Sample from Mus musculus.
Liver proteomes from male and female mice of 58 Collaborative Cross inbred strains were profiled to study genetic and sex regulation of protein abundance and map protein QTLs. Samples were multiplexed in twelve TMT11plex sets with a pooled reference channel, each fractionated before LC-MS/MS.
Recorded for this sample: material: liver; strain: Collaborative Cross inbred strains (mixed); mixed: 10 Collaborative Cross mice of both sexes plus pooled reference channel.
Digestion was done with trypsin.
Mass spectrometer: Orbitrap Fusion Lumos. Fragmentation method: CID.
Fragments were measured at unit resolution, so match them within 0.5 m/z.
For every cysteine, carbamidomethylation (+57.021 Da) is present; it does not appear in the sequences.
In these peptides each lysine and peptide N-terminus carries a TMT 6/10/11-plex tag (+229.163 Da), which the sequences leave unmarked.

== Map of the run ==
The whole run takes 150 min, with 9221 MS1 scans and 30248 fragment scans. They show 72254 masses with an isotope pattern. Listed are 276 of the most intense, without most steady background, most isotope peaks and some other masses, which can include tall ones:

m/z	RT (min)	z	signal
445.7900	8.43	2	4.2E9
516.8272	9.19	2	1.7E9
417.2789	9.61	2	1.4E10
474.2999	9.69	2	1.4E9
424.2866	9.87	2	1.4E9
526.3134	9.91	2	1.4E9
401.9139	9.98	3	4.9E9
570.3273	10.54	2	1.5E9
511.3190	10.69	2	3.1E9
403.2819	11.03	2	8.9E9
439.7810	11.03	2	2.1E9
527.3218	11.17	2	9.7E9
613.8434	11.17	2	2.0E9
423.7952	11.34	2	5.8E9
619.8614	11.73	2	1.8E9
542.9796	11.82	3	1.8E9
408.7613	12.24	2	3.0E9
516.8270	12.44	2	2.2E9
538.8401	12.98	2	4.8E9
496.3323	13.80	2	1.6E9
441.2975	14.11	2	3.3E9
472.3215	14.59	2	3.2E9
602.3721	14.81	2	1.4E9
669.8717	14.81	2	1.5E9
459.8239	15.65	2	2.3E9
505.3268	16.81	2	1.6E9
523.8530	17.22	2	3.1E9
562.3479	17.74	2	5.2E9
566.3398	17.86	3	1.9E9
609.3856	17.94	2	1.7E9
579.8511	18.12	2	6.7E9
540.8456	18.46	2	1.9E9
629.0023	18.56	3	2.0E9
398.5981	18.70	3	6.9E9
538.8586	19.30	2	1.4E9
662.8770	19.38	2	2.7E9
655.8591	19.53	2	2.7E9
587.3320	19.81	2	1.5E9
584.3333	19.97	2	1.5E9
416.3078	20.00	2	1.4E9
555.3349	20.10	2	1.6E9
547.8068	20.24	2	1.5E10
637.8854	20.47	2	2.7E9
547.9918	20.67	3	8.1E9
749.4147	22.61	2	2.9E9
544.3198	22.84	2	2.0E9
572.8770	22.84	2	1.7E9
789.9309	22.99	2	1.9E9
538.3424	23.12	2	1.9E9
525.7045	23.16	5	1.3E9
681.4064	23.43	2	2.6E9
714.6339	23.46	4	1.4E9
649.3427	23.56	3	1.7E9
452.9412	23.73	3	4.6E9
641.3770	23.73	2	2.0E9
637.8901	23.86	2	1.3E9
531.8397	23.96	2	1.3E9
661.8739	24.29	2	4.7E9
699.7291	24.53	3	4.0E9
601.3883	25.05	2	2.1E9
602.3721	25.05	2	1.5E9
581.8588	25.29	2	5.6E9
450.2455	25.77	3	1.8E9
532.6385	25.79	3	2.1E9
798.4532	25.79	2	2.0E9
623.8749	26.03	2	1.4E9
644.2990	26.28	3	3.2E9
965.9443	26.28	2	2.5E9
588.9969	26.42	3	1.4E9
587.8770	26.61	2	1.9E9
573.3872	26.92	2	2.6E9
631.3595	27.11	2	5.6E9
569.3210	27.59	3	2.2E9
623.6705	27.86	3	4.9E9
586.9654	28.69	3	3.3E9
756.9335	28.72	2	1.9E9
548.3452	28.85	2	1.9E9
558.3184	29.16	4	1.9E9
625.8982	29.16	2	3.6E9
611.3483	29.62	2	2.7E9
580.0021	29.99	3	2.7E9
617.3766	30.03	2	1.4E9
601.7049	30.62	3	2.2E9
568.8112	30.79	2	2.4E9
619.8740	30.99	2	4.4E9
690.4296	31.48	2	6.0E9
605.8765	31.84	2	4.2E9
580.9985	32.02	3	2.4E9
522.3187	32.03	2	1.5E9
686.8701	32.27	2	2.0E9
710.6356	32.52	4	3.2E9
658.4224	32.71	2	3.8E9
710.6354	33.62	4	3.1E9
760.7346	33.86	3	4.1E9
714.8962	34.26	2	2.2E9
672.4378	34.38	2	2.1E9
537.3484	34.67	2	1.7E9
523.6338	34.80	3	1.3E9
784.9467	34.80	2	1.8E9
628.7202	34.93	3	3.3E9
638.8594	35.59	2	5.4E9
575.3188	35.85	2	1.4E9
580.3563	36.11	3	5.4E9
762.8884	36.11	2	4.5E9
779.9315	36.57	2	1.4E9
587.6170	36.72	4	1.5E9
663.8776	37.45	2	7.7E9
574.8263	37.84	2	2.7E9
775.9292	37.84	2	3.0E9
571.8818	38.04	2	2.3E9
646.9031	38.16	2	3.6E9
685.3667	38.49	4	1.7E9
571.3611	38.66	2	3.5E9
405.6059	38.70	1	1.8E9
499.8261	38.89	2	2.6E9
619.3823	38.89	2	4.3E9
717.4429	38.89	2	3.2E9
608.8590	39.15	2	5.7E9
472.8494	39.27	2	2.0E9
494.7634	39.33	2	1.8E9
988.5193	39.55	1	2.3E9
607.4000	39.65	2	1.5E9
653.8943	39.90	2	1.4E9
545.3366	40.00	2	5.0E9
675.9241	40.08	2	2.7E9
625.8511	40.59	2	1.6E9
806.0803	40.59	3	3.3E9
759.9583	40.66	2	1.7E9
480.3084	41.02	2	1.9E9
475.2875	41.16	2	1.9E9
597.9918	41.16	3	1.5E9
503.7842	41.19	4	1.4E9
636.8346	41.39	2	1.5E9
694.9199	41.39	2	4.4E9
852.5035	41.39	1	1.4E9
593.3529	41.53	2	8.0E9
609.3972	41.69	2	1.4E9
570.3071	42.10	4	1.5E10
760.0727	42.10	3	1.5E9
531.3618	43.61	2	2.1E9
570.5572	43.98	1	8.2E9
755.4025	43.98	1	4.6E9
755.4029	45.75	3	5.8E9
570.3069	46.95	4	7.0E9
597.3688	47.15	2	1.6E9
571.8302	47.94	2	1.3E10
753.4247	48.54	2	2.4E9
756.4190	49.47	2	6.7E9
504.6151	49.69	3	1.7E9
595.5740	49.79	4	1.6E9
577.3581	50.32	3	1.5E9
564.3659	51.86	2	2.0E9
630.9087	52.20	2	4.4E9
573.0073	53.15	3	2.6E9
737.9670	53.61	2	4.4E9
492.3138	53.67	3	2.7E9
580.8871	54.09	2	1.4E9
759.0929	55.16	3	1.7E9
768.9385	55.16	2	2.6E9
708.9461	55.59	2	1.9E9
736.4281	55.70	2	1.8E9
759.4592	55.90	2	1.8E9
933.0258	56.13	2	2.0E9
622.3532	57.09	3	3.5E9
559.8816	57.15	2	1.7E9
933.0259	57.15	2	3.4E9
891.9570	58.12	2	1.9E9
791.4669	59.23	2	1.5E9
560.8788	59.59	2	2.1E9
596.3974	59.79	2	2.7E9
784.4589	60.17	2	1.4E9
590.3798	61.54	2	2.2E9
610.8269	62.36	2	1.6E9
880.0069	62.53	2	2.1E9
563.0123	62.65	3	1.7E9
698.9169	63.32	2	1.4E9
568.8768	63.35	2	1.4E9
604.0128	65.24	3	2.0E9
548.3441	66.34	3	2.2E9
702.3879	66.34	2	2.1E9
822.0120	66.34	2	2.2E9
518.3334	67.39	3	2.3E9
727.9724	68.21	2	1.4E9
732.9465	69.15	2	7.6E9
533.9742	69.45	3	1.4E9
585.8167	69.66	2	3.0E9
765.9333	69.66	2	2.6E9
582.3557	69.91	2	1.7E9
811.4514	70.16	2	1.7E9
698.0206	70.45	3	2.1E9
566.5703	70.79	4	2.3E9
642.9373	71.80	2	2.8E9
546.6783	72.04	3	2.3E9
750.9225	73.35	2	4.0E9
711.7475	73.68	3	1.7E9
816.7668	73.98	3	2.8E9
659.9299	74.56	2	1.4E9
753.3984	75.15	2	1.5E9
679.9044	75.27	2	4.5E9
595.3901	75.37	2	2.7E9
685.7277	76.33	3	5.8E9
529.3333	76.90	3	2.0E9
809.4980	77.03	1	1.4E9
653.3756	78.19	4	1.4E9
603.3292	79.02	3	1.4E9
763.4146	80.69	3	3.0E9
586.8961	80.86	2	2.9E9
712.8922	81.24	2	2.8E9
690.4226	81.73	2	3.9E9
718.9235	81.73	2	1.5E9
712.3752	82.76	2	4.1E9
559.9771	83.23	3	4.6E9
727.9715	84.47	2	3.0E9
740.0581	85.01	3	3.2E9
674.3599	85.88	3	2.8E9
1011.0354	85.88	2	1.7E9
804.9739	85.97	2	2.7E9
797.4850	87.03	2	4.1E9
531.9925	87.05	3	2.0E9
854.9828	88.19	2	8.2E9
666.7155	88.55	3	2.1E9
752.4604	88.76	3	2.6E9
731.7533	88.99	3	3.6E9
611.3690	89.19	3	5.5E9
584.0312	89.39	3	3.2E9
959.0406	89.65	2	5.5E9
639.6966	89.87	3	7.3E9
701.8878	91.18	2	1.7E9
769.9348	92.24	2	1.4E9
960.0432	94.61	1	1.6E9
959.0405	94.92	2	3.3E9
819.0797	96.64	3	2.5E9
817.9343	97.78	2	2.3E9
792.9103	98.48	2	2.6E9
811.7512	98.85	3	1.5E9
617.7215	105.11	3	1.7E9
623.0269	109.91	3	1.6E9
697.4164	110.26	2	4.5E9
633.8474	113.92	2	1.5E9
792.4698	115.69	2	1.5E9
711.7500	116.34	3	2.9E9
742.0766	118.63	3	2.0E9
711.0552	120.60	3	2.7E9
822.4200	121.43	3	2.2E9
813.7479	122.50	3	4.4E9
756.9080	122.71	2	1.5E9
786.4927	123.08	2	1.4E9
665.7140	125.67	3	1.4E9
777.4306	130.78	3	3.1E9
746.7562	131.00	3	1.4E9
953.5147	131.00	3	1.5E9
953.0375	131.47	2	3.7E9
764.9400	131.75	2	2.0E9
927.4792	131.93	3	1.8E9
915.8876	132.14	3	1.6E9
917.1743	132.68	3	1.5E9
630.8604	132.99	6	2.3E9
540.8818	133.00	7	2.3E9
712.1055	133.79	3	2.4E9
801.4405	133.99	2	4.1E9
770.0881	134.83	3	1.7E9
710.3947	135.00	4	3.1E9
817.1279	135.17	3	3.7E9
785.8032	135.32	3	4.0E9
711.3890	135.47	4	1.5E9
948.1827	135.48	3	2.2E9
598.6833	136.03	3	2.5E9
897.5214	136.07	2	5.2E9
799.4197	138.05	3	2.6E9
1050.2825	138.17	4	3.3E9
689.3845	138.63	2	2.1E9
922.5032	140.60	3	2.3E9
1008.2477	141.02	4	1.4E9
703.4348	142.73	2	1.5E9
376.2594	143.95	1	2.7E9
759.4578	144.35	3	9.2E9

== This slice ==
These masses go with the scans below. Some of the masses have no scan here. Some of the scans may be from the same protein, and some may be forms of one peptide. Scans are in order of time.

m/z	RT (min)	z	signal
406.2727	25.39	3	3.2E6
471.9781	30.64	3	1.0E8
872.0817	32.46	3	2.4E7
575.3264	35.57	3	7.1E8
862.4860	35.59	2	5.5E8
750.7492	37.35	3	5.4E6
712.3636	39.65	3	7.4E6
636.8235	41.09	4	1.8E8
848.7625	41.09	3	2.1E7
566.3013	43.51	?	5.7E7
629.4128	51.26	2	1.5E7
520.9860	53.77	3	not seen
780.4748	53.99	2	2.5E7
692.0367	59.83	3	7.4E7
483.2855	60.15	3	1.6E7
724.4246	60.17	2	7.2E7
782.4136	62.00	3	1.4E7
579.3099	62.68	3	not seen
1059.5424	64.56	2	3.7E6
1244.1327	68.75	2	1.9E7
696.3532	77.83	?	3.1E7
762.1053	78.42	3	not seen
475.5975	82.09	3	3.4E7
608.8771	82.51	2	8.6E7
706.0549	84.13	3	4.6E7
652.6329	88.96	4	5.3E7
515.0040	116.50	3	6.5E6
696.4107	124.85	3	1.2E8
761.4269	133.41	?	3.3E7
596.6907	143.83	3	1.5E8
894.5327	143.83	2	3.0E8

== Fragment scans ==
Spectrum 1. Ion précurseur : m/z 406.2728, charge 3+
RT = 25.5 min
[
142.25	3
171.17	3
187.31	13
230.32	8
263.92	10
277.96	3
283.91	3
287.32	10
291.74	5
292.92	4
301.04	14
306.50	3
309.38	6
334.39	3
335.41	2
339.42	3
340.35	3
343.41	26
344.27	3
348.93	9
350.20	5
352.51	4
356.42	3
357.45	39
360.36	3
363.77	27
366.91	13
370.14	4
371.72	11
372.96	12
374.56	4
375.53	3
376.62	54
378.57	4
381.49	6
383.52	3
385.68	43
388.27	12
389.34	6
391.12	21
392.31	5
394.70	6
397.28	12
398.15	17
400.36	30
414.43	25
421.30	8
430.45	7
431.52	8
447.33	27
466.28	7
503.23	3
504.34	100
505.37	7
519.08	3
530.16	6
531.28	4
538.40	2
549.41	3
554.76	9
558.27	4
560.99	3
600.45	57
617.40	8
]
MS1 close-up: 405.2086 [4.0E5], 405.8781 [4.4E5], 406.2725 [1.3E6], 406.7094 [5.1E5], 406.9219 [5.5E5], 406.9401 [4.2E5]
Peak annotations:
  447.33 y2
  504.34 y3
  617.40 y4
  414.43 b2
  600.45 b4
  357.45 b5++
  385.68 b6++
  301.04 b4++ or b1
  376.62 y1 or b6-H2O++
  400.36 prec-H2O+++
  505.37 y3 13C
Putative peptide: ALVSLGAK
Confidence: 90%
Also possible: AIVSLGAK [5%]
These differ only by I and L, which have the same mass.

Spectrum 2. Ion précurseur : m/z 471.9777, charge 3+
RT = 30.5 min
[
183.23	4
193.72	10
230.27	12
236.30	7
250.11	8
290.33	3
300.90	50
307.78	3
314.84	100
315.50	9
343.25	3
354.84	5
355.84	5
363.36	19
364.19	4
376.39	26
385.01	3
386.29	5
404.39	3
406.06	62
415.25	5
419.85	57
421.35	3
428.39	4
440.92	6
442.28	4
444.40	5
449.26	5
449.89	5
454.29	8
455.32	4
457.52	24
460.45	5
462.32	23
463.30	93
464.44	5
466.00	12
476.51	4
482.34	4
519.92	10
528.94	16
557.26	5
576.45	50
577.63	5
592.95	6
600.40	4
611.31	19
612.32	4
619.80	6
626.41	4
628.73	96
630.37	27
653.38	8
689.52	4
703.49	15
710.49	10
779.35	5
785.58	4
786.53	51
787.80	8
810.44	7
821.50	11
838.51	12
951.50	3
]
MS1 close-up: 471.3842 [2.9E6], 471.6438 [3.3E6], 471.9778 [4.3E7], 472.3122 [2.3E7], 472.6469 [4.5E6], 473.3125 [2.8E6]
Peak annotations:
  376.39 y1
  463.30 y2
  576.45 y3
  689.52 y4
  786.53 y5
  386.29 b1
  193.72 b1++
  314.84 b3++
  363.36 b4++
  838.51 b5
  419.85 b5++
  476.51 b6++
  519.92 b7++
  482.34 b2-NH3
  611.31 b3-NH3
  821.50 b5-NH3
  600.40 a3
  466.00 prec-H2O+++
  464.44 y2 13C
  577.63 y3 13C
  612.32 b3-NH3 13C
Putative peptide: RLEPIISK
Confidence: 99%

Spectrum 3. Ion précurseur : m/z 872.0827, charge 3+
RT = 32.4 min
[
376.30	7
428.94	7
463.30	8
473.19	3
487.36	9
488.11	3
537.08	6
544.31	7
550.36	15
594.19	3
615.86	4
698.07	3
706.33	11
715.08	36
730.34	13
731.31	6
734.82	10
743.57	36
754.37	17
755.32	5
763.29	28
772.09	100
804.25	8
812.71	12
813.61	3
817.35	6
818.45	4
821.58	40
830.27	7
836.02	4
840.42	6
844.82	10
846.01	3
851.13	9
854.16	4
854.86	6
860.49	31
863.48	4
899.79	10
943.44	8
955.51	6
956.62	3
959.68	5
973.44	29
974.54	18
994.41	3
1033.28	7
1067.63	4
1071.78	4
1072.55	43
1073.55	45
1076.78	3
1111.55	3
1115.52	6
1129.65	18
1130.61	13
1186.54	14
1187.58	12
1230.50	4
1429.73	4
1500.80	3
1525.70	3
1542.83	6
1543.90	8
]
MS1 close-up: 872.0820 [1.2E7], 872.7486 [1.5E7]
Peak annotations:
  376.30 y1
  463.30 y2
  550.36 y3
  754.37 y5
  1115.52 y8
  1230.50 y9
  615.86 y9++
  715.08 y11++
  743.57 y12++
  772.09 y13++
  821.58 y14++
  899.79 y16++
  473.19 b2
  544.31 b3
  730.34 b4
  817.35 b5
  973.44 b7
  487.36 b7++
  1072.55 b8
  1129.65 b9
  1186.54 b10
  830.27 b14++
  1067.63 b19-H2O++
  734.82 y12-NH3++ or y12-H2O++
  763.29 y13-NH3++ or y13-H2O++
  731.31 b4 13C
  755.32 y5 13C
  974.54 b7 13C
  1130.61 b9 13C
  1187.58 b10 13C
Putative peptide: DQAWSGVVGGPTDCSNGM[Oxidation]SSK
Confidence: 99%

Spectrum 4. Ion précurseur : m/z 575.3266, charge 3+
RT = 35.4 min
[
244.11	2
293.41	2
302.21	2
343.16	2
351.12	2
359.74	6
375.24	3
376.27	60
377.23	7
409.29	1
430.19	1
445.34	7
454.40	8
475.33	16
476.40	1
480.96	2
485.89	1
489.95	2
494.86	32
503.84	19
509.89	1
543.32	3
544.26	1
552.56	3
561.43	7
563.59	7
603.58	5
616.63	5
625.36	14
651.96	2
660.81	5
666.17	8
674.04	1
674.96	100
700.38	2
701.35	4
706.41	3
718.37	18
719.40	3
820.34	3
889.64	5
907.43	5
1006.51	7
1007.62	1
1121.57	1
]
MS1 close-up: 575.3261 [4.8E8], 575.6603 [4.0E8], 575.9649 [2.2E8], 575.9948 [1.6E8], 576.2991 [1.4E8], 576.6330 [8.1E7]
Peak annotations:
  376.27 y1
  475.33 y2
  302.21 y3++
  718.37 y4
  359.74 y4++
  430.19 b2
  543.32 b3
  706.41 b4
  820.34 b5
  907.43 b6
  454.40 b6++
  1006.51 b7
  503.84 b7++
  1121.57 b8
  561.43 b8++
  625.36 b9++
  674.96 b10++
  701.35 y4-NH3
  445.34 b6-H2O++
  494.86 b7-H2O++
  377.23 y1 13C
  476.40 y2 13C
  544.26 b3 13C
  719.40 y4 13C
  1007.62 b7 13C
Putative peptide: AEIYNSVDQVK
Confidence: 99%

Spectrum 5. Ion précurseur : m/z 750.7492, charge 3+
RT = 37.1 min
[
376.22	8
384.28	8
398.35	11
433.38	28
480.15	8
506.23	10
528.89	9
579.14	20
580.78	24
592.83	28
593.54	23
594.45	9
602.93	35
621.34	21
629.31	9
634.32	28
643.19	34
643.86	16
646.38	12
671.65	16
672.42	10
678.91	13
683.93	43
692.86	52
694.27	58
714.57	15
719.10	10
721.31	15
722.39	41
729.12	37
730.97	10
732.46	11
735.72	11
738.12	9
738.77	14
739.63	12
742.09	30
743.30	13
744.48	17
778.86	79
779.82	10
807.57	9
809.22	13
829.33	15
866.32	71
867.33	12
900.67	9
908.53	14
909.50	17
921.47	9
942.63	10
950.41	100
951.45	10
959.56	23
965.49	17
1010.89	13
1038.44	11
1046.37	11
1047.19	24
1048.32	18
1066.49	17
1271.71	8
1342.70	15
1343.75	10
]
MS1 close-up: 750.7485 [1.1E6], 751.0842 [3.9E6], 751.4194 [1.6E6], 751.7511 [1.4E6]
Peak annotations:
  376.22 y1
  433.38 y2
  694.27 y4
  809.22 y5
  866.32 y6
  965.49 y7
  1066.49 y8
  646.38 y10++
  959.56 b6
  528.89 b7++
  592.83 b8++
  643.19 b9++
  692.86 b10++
  721.31 b11++
  778.86 b12++
  829.33 b13++
  909.50 b14++
  942.63 b6-NH3
  683.93 b10-H2O++
  900.67 b14-H2O++
  867.33 y6 13C
Putative peptide: LRPLSYPQTVGDTCGK
Confidence: 99%

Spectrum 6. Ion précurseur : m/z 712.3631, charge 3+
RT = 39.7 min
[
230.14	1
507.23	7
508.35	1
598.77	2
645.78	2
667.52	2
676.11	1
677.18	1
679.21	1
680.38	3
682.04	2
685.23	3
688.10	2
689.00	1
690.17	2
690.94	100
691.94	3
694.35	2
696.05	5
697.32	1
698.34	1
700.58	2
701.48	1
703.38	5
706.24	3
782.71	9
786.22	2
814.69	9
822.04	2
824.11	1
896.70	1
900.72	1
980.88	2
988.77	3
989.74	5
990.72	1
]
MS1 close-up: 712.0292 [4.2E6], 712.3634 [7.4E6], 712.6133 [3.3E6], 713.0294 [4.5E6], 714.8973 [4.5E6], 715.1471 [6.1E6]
Peak annotations: nothing assigned
Putative peptide: none found

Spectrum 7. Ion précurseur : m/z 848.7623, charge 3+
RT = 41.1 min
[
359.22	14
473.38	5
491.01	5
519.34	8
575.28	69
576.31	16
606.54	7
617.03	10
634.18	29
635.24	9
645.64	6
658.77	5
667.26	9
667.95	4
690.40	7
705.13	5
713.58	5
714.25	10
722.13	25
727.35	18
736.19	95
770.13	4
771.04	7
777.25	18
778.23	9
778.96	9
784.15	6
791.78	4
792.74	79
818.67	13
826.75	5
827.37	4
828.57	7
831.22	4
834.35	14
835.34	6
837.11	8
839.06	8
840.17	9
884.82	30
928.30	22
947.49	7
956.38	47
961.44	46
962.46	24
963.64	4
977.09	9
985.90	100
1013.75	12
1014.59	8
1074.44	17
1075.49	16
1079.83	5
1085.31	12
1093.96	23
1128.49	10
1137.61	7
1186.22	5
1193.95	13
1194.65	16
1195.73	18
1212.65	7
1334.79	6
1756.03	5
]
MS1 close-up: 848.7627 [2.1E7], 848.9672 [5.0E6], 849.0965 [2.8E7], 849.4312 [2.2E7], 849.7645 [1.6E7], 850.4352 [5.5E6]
Peak annotations:
  359.22 y3
  575.28 y5
  690.40 y6
  777.25 y7
  961.44 y9
  1074.44 y10
  606.54 y11++
  956.38 y17++
  1013.75 y18++
  519.34 b2
  634.18 b3
  1085.31 b7
  617.03 b8++
  667.26 b9++
  736.19 b10++
  792.74 b11++
  884.82 b13++
  928.30 b14++
  985.90 b15++
  1093.96 b17++
  831.22 y8-NH3
  771.04 y14-H2O++
  840.17 b12-H2O++
  727.35 b10-NH3++ or b10-H2O++
  1128.49 b18-NH3++ or b18-H2O++
  576.31 y5 13C
  635.24 b3 13C
  778.23 y7 13C
  962.46 y9 13C
Putative peptide: CEDRPVVFTHLLASDSESPR
Confidence: 98%

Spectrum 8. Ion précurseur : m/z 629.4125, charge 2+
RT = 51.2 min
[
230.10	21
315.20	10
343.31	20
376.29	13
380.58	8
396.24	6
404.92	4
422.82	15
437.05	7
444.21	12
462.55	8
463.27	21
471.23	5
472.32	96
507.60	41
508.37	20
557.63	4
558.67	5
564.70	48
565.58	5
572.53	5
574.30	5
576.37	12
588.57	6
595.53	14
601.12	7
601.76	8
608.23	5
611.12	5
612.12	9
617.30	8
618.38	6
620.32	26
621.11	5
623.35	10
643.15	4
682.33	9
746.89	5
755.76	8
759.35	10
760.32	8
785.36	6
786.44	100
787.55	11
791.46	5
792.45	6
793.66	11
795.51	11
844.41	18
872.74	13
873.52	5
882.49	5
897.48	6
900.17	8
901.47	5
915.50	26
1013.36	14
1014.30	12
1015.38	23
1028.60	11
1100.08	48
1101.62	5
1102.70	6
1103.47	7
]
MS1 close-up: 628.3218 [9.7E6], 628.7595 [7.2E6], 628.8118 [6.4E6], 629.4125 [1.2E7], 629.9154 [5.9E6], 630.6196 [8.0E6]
Compared with scan 2, this peptide measures about 156.10 Da lighter. Recurring here: that scan's y1, y2, y3 and y5. Shifted by that mass: that scan's b5 to 682.33 (b4 here).
Peak annotations:
  376.29 y1
  463.27 y2
  576.37 y3
  786.44 y5
  915.50 y6
  343.31 b1
  472.32 b2
  682.33 b4
  795.51 b5
  882.49 b6
  897.48 y6-H2O
  315.20 a1
  444.21 a2
  620.32 prec-H2O++
  787.55 y5 13C
Putative peptide: LEPIISK
Confidence: 95%

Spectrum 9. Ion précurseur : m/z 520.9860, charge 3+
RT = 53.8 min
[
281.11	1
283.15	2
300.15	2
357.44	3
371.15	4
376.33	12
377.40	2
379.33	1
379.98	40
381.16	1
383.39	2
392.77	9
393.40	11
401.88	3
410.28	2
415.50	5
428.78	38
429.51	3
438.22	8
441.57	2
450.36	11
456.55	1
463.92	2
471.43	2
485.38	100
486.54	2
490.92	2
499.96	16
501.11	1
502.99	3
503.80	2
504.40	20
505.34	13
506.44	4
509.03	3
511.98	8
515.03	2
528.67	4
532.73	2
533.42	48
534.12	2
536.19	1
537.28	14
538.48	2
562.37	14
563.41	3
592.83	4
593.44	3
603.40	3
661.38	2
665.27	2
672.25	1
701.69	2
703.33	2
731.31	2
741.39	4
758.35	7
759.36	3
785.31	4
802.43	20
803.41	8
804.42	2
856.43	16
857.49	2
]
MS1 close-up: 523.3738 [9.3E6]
Peak annotations:
  376.33 y1
  505.34 y2
  562.37 y3
  379.98 y5++
  415.50 y6++
  802.43 b6
  401.88 b6++
  450.36 b7++
  499.96 b8++
  592.83 b10++
  392.77 b6-H2O++
  377.40 y1 13C
  506.44 y2 13C
  563.41 y3 13C
  803.41 b6 13C
Putative peptide: LSSLTAPVGEK isolated at M+1
Confidence: 99%

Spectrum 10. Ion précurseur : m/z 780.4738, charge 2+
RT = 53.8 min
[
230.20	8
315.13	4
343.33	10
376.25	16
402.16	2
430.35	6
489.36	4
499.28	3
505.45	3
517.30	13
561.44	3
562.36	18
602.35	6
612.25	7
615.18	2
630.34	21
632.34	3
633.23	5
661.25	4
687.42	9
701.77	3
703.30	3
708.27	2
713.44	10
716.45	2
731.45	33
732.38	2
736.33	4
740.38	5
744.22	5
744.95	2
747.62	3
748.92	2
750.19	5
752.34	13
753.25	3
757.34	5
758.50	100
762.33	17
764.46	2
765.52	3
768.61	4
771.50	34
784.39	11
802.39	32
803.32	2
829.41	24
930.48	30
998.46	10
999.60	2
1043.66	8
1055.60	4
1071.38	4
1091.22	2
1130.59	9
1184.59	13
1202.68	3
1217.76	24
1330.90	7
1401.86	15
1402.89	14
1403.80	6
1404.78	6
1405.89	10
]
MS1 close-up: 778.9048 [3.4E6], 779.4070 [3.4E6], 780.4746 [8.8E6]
Peak annotations:
  376.25 y1
  505.45 y2
  562.36 y3
  661.25 y4
  758.50 y5
  829.41 y6
  930.48 y7
  1043.66 y8
  1130.59 y9
  1217.76 y10
  343.33 b1
  430.35 b2
  517.30 b3
  630.34 b4
  731.45 b5
  802.39 b6
  998.46 b8
  1055.60 b9
  1184.59 b10
  740.38 y5-H2O
  499.28 b3-H2O
  612.25 b4-H2O
  713.44 b5-H2O
  784.39 b6-H2O
  315.13 a1
  402.16 a2
  489.36 a3
  602.35 a4
  771.50 prec-H2O++
  732.38 b5 13C
  803.32 b6 13C
  999.60 b8 13C
Putative peptide: LSSLTAPVGEK
Confidence: 99%

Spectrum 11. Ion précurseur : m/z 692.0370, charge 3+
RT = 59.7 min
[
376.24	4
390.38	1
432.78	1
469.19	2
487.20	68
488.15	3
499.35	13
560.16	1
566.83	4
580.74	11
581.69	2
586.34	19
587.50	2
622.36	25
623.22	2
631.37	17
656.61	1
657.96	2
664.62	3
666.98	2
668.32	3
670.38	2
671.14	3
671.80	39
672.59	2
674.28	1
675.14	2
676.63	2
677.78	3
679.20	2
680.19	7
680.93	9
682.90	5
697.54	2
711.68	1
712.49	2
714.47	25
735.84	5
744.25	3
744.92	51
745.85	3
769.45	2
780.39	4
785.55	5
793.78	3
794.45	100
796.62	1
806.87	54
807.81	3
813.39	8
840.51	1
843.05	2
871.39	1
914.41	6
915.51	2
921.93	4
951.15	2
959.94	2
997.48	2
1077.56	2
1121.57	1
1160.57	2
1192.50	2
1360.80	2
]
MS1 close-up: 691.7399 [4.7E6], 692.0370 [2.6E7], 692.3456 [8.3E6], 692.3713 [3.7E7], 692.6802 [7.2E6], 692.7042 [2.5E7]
Peak annotations:
  487.20 y5
  586.34 y6
  714.47 y7
  813.39 y8
  914.41 y9
  1077.56 y10
  1192.50 y11
  668.32 b4
  997.48 b7
  499.35 b7++
  1160.57 b8
  580.74 b8++
  631.37 b9++
  680.93 b10++
  744.92 b11++
  794.45 b12++
  843.05 b13++
  921.93 b15++
  622.36 b9-H2O++
  671.80 b10-H2O++
  735.84 b11-H2O++
  785.55 b12-H2O++
  488.15 y5 13C
  587.50 y6 13C
  915.51 y9 13C
Putative peptide: AHMVTLDYTVQVPGTGR
Confidence: 99%

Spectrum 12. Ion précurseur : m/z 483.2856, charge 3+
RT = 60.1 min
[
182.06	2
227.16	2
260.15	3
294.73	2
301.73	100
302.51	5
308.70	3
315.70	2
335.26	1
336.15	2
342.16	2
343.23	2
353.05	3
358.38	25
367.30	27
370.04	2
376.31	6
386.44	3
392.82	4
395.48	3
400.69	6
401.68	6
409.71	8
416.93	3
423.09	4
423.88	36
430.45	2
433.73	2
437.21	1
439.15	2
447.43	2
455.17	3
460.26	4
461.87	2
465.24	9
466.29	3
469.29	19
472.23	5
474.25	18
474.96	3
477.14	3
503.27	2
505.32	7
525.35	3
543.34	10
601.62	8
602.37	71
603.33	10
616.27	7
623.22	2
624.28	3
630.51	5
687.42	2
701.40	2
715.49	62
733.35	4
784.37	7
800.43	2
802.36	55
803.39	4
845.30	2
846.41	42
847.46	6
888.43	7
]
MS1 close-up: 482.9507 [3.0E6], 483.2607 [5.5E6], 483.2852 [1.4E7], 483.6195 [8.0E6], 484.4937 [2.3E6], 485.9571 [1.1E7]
Peak annotations:
  376.31 y1
  505.32 y2
  602.37 y3
  301.73 y3++
  733.35 y4
  367.30 y4++
  416.93 y5++
  503.27 b2
  616.27 b3
  715.49 b4
  846.41 b5
  423.88 b5++
  472.23 b6++
  358.38 b4++ or y4-H2O++
  603.33 y3 13C
  847.46 b5 13C
Putative peptide: CIIVMPEK
Confidence: 99%

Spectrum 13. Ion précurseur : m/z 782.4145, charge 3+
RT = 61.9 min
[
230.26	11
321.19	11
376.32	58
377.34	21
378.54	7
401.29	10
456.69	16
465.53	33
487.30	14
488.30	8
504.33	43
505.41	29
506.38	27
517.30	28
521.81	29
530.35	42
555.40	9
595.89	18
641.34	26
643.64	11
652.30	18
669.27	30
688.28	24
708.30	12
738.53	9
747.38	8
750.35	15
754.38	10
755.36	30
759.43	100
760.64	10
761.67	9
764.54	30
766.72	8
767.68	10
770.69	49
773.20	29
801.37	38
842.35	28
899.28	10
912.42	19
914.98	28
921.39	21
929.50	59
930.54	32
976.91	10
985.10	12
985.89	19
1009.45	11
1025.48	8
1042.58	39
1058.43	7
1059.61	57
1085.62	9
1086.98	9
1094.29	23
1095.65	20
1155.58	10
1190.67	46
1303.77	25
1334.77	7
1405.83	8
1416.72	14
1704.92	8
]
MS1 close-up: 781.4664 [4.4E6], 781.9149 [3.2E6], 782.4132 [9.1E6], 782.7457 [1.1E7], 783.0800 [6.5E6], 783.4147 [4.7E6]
Peak annotations:
  376.32 y1
  504.33 y2
  641.34 y3
  321.19 y3++
  755.36 y4
  842.35 y5
  929.50 y6
  465.53 y6++
  1042.58 y7
  1155.58 y8
  708.30 y10++
  773.20 y11++
  914.98 y14++
  517.30 b3
  688.28 b5
  801.37 b6
  401.29 b6++
  1059.61 b8
  530.35 b8++
  1190.67 b9
  595.89 b9++
  1303.77 b10
  652.30 b10++
  1416.72 b11
  1704.92 b14
  921.39 b15++
  985.89 b16++
  487.30 y2-NH3
  1025.48 y7-NH3
  377.34 y1 13C
Putative peptide: ATDNGLEEMILSSNHQK
Confidence: 99%

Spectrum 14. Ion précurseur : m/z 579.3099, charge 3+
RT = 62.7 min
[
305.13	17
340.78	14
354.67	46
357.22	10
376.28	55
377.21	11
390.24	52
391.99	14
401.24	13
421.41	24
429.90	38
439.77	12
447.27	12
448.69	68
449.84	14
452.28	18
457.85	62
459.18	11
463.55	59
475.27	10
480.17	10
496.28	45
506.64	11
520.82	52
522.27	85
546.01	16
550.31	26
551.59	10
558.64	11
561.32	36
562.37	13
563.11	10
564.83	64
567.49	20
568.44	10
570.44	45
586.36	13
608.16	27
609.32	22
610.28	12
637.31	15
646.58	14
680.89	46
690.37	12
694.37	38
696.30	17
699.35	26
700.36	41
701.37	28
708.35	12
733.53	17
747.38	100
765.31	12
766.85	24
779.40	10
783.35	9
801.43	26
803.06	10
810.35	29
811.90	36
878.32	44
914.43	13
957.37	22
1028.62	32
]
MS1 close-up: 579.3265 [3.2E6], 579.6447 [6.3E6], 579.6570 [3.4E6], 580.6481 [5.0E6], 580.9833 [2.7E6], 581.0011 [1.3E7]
Peak annotations:
  452.28 y3
  696.30 y5
  810.35 y6
  957.37 y7
  1028.62 y8
  496.28 b2
  305.13 b3++
  708.35 b4
  354.67 b4++
  779.40 b5
  390.24 b5++
  463.55 b6++
  520.82 b7++
  586.36 b8++
  700.36 b10++
  690.37 b4-H2O
Putative peptide: EHIVAFNMLNYR
Confidence: 99%

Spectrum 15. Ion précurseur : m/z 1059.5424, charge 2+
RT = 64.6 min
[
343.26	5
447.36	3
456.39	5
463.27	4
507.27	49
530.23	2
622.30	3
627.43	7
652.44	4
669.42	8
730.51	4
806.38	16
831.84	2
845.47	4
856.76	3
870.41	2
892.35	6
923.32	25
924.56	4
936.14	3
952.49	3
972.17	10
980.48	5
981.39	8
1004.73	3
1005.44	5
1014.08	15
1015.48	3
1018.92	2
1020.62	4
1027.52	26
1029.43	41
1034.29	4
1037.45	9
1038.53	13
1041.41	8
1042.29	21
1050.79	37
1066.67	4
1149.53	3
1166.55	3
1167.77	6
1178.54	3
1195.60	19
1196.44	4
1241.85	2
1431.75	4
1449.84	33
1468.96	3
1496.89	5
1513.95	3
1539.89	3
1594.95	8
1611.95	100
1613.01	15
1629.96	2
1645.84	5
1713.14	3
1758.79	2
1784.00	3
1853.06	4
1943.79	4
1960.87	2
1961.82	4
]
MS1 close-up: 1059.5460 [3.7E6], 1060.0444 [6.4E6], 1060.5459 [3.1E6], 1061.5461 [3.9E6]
Peak annotations:
  507.27 y4
  622.30 y5
  923.32 y8
  1166.55 y10
  1449.84 y12
  831.84 y14++
  343.26 b1
  456.39 b2
  669.42 b4
  952.49 b6
  1066.67 b7
  1195.60 b8
  1496.89 b11
  1611.95 b12
  806.38 b12++
  1713.14 b13
  1784.00 b14
  1943.79 b15
  1149.53 y10-NH3
  1431.75 y12-H2O
  1645.84 y14-NH3
  1758.79 y15-NH3
  652.44 b4-NH3
  1178.54 b8-NH3
  1594.95 b12-NH3
  1038.53 a7
  1167.77 a8
  1050.79 prec-H2O++
  1196.44 b8 13C
  1613.01 b12 13C
Putative peptide: LIGRPWNEGMLDTACR
Confidence: 99%

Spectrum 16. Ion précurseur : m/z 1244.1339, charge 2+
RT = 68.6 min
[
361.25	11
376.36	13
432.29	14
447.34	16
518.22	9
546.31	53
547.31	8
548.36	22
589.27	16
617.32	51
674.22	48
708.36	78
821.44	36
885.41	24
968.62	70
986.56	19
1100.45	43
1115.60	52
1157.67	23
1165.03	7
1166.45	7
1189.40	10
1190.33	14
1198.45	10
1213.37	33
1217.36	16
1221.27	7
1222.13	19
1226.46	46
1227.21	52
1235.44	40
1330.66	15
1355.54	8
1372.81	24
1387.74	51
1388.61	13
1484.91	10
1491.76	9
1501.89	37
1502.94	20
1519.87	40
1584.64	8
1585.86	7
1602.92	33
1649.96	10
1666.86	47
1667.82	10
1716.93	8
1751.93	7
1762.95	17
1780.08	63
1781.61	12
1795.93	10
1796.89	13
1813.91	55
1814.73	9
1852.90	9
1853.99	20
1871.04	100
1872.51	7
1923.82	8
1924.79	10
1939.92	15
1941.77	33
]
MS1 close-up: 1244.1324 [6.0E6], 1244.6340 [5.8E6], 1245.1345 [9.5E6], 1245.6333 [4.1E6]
Peak annotations:
  376.36 y1
  447.34 y2
  548.36 y3
  708.36 y4
  821.44 y5
  968.62 y6
  1115.60 y7
  1330.66 y9
  1387.74 y10
  1501.89 y11
  1602.92 y12
  1716.93 y13
  1813.91 y14
  1871.04 y15
  1941.77 y16
  361.25 b1
  432.29 b2
  546.31 b3
  617.32 b4
  674.22 b5
  885.41 b7
  986.56 b8
  1100.45 b9
  1157.67 b10
  1372.81 b12
  1519.87 b13
  1666.86 b14
  1780.08 b15
  1939.92 b16
  1584.64 y12-H2O
  1795.93 y14-H2O
  1796.89 y14-NH3
  1852.90 y15-H2O
  1853.99 y15-NH3
  1923.82 y16-H2O
  1355.54 b12-NH3
  1762.95 b15-NH3
  518.22 a3
  589.27 a4
  1491.76 a13
  1751.93 a15
  1235.44 prec-H2O++
  547.31 b3 13C
  1388.61 y10 13C
  1502.94 y11 13C
  1667.82 b14 13C
  1814.73 y14 13C
  1924.79 y16-H2O 13C
Putative peptide: MANAGPNTNGSQFFICTAK
Confidence: 99%

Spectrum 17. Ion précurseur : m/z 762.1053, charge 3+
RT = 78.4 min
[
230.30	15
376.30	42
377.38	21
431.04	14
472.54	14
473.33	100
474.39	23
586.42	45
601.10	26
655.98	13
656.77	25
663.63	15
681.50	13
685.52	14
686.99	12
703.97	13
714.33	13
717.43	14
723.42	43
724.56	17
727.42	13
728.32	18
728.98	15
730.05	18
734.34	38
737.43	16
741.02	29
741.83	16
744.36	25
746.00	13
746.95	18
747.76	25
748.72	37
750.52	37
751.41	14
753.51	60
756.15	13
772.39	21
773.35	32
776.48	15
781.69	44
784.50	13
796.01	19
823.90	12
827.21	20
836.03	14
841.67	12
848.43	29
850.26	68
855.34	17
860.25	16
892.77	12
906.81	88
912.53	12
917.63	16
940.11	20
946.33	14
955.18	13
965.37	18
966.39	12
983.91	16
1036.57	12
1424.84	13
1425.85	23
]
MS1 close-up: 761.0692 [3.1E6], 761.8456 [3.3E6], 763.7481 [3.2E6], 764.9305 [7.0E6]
Peak annotations:
  376.30 y1
  473.33 y2
  586.42 y3
  723.42 y4
  431.04 y5++
  601.10 y8++
  912.53 y14++
  784.50 b5
  1424.84 b11
  781.69 b12++
  850.26 b13++
  906.81 b14++
  955.18 b15++
  703.97 b11-H2O++
  772.39 b12-H2O++
  855.34 b6 or y13-H2O++
  756.15 prec-H2O+++
  474.39 y2 13C
  724.56 y4 13C
Putative peptide: ACPLLANDNILHHLPK
Confidence: 99%

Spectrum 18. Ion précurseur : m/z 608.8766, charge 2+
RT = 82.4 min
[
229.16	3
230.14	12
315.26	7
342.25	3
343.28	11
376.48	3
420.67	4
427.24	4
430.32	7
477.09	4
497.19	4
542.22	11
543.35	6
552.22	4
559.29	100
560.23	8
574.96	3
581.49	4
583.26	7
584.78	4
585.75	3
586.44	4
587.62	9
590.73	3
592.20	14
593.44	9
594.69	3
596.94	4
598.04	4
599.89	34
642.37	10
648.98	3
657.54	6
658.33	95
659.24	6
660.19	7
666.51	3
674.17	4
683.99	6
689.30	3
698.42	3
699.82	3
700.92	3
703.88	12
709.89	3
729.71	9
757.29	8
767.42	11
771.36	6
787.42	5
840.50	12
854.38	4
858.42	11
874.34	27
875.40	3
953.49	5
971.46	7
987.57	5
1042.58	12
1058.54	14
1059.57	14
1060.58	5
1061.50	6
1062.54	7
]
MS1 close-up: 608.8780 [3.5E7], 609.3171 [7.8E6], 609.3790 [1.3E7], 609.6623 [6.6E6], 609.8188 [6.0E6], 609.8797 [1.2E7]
Peak annotations:
  559.29 y5
  787.42 y7
  874.34 y8
  343.28 b1
  430.32 b2
  543.35 b3
  658.33 b4
  771.36 b5
  858.42 b6
  971.46 b7
  1042.58 b8
  229.16 y2-NH3
  542.22 y5-NH3
  840.50 b6-H2O
  953.49 b7-H2O
  315.26 a1
  599.89 prec-H2O++
  560.23 y5 13C
  659.24 b4 13C
  875.40 y8 13C
Putative peptide: ISLDLSLAR
Confidence: 99%

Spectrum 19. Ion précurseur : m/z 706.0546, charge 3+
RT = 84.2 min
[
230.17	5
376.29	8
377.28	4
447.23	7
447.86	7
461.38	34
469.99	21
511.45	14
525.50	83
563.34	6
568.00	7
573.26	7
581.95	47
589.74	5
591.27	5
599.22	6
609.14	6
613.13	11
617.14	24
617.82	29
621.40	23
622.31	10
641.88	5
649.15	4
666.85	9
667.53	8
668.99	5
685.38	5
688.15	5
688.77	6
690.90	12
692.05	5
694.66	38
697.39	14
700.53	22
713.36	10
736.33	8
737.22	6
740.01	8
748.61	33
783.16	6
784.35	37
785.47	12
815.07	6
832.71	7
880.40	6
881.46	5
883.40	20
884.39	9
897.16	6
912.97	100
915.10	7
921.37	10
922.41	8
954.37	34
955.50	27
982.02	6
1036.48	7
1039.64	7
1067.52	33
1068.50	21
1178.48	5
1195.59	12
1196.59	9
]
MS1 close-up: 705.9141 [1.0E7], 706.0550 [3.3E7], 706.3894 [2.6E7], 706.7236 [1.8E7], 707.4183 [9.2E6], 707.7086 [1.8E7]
Peak annotations:
  621.40 y5
  736.33 y6
  883.40 y7
  954.37 y8
  1067.52 y9
  1195.59 y10
  666.85 y11++
  511.45 y13+++
  713.36 b4
  784.35 b5
  921.37 b6
  461.38 b6++
  581.95 b8++
  617.82 b9++
  690.90 b10++
  748.61 b11++
  915.10 b14++
  685.38 a4
  525.50 b7++ or y9-H2O++
  622.31 y5 13C
  785.47 b5 13C
  884.39 y7 13C
  1068.50 y9 13C
  1196.59 y10 13C
Putative peptide: LNQQAHQLAFDSVFLR
Confidence: 99%

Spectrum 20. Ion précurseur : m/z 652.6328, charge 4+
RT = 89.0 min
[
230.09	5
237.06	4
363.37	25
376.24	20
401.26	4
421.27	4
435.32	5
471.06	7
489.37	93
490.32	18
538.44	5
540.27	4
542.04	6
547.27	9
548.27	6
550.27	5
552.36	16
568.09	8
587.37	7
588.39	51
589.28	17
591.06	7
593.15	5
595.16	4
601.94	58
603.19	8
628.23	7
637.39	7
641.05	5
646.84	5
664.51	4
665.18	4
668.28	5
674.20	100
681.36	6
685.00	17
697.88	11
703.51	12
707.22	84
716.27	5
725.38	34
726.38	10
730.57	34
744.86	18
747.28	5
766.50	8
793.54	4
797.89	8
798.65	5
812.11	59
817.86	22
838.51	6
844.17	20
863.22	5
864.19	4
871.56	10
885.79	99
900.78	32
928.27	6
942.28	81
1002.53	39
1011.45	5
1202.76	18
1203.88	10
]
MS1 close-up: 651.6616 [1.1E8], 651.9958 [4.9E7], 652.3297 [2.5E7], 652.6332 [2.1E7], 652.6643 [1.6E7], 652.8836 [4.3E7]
Peak annotations:
  376.24 y1
  489.37 y2
  588.39 y3
  725.38 y4
  363.37 y4++
  838.51 y5
  703.51 y9++
  587.37 b1
  435.32 b4++
  552.36 b6++
  1202.76 b7
  601.94 b7++
  730.57 b9++
  812.11 b10++
  885.79 b11++
  942.28 b12++
  674.20 b13+++
  707.22 b14+++
  744.86 b15+++ or y10-NH3++
  490.32 y2 13C
  589.28 y3 13C
  726.38 y4 13C
  1203.88 b7 13C
Putative peptide: KPGQAYVPCYFIHVLK
Confidence: 99%

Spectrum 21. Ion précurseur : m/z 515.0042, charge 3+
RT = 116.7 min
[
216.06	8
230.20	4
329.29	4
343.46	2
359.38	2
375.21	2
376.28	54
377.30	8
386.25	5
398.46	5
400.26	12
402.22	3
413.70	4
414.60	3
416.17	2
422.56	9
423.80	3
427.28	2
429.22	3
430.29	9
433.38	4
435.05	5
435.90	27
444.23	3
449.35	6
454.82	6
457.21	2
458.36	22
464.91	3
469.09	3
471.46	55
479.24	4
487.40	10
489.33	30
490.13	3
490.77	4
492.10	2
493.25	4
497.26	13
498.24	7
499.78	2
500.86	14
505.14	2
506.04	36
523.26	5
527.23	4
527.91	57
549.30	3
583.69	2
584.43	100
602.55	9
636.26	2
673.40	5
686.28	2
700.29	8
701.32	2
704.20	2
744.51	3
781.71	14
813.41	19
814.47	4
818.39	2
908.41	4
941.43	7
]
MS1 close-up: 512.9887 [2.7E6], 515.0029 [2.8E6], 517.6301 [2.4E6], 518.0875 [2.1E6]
Peak annotations:
  376.28 y1
  489.33 y2
  602.55 y3
  673.40 y4
  744.51 y5
  444.23 b2
  686.28 b4
  400.26 b5++
  435.90 b6++
  941.43 b7
  471.46 b7++
  527.91 b8++
  584.43 b9++ or y3-H2O
  377.30 y1 13C
Putative peptide: TLQNIAALLK
Confidence: 99%

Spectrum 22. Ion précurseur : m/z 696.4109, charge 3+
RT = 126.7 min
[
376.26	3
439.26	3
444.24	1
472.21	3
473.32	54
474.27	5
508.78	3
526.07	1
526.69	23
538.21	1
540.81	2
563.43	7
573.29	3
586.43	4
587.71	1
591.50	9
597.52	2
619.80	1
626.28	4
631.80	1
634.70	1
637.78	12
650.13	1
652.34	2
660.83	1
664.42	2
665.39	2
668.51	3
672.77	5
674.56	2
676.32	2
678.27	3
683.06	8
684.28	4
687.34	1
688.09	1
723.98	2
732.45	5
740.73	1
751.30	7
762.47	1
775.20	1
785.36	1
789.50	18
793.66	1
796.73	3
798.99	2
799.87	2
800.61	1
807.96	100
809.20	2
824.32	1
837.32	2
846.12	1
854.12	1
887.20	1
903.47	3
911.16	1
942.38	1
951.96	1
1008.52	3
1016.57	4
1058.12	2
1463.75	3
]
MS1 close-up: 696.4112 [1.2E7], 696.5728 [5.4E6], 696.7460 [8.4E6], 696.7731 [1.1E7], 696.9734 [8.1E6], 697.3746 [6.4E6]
Peak annotations:
  376.26 y1
  473.32 y2
  586.43 y3
  591.50 b3
  903.47 b6
  1016.57 b7
  508.78 b7++
  637.78 b9++
  807.96 b12++
  563.43 a3
  474.27 y2 13C
Putative peptide: TLFPSQIEELNLPK
Confidence: 99%

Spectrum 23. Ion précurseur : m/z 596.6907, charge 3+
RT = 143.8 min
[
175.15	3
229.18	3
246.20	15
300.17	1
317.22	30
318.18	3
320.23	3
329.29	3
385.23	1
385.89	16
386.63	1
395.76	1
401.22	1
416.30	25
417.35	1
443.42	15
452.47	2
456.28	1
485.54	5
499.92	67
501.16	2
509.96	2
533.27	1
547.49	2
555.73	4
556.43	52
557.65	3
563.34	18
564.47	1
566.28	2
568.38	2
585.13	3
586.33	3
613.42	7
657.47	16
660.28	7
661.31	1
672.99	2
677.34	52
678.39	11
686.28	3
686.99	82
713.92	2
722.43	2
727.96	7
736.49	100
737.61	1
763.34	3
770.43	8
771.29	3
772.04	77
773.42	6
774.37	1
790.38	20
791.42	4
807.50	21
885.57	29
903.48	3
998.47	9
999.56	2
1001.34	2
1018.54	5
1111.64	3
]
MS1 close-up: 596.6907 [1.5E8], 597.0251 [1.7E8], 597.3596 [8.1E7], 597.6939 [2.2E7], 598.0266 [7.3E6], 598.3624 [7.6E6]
Peak annotations:
  175.15 y1
  246.20 y2
  317.22 y3
  416.30 y4
  563.34 y5
  677.34 y6
  790.38 y7
  903.48 y8
  452.47 y8++
  1018.54 y9
  509.96 y9++
  657.47 b5
  770.43 b6
  385.89 b6++
  885.57 b7
  443.42 b7++
  998.47 b8
  499.92 b8++
  1111.64 b9
  556.43 b9++
  613.42 b10++
  686.99 b11++
  736.49 b12++
  772.04 b13++
  807.50 b14++
  229.18 y2-NH3
  660.28 y6-NH3
  773.42 y7-NH3
  547.49 b9-H2O++
  417.35 y4 13C
  564.47 y5 13C
  661.31 y6-NH3 13C
  678.39 y6 13C
  771.29 b6 13C
  774.37 y7-NH3 13C
  791.42 y7 13C
  999.56 b8 13C
Putative peptide: GVVTAIDLLNFVAAR
Confidence: 99%

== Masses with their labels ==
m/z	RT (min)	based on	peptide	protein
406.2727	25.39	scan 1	ALVSLGAK	Serpina3k (or a close relative)
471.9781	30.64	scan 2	RLEPIISK	Aox1
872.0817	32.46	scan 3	DQAWSGVVGGPTDCSNGM[Oxidation]SSK	Cbs
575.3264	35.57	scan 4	AEIYNSVDQVK	Hsd17b13
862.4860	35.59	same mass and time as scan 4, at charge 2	AEIYNSVDQVK	Hsd17b13
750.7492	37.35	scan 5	LRPLSYPQTVGDTCGK	Rac1
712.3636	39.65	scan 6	unknown	-
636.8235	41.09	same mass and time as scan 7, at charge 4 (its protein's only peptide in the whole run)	CEDRPVVFTHLLASDSESPR	UPF0598 protein C8orf82 homolog (Q8VE95) (rests on one peptide)
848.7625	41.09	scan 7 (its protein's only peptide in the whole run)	CEDRPVVFTHLLASDSESPR	UPF0598 protein C8orf82 homolog (Q8VE95) (rests on one peptide)
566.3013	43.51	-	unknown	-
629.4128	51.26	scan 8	LEPIISK	Aox1
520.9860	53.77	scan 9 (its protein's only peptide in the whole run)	LSSLTAPVGEK isolated at M+1	Trappc12 (rests on one peptide)
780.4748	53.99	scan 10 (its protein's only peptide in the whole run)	LSSLTAPVGEK	Trappc12 (rests on one peptide)
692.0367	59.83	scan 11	AHMVTLDYTVQVPGTGR	Gnmt
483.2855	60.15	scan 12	CIIVMPEK	Cbs
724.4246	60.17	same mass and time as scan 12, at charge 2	CIIVMPEK	Cbs
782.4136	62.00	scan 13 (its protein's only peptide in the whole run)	ATDNGLEEMILSSNHQK	Zc3hav1 (rests on one peptide)
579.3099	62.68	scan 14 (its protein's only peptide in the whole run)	EHIVAFNMLNYR	Ptpn3 (rests on one peptide)
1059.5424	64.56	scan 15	LIGRPWNEGMLDTACR	a variant or close relative of Aox1
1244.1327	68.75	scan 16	MANAGPNTNGSQFFICTAK	Ppia
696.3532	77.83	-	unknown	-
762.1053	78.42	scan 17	ACPLLANDNILHHLPK	Aadac
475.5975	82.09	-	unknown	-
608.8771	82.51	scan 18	ISLDLSLAR	Hars2
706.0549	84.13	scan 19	LNQQAHQLAFDSVFLR	Cog7
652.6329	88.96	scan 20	KPGQAYVPCYFIHVLK	Gnmt
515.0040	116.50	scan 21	TLQNIAALLK	Cog7
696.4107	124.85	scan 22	TLFPSQIEELNLPK	Serpina3k
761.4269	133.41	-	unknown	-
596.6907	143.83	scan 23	GVVTAIDLLNFVAAR	Cbs
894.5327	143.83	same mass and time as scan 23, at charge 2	GVVTAIDLLNFVAAR	Cbs

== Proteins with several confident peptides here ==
- Scans 1 and 22: 2 peptides of Serine protease inhibitor A3K (Serpina3k, P07759). These scans cover residues 84-91 and 301-314 of its 418 residues. 1 of the peptides could also come from a close relative.
- Scans 2, 8 and 15: 3 peptides of Aldehyde oxidase 1 (Aox1, O54754) or of its close relatives.
- Scans 3, 12 and 23: 3 peptides of Cystathionine beta-synthase (Cbs, Q91WT9). These scans cover residues 162-169, 516-536 and 542-556 of its 561 residues.
- Scans 11 and 20: 2 peptides of Glycine N-methyltransferase (Gnmt, Q9QXF8). These scans cover residues 214-230 and 275-290 of its 293 residues.
- Scans 19 and 21: 2 peptides of Conserved oligomeric Golgi complex subunit 7 (Cog7, Q3UM29). These scans cover residues 574-589 and 732-741 of its 770 residues.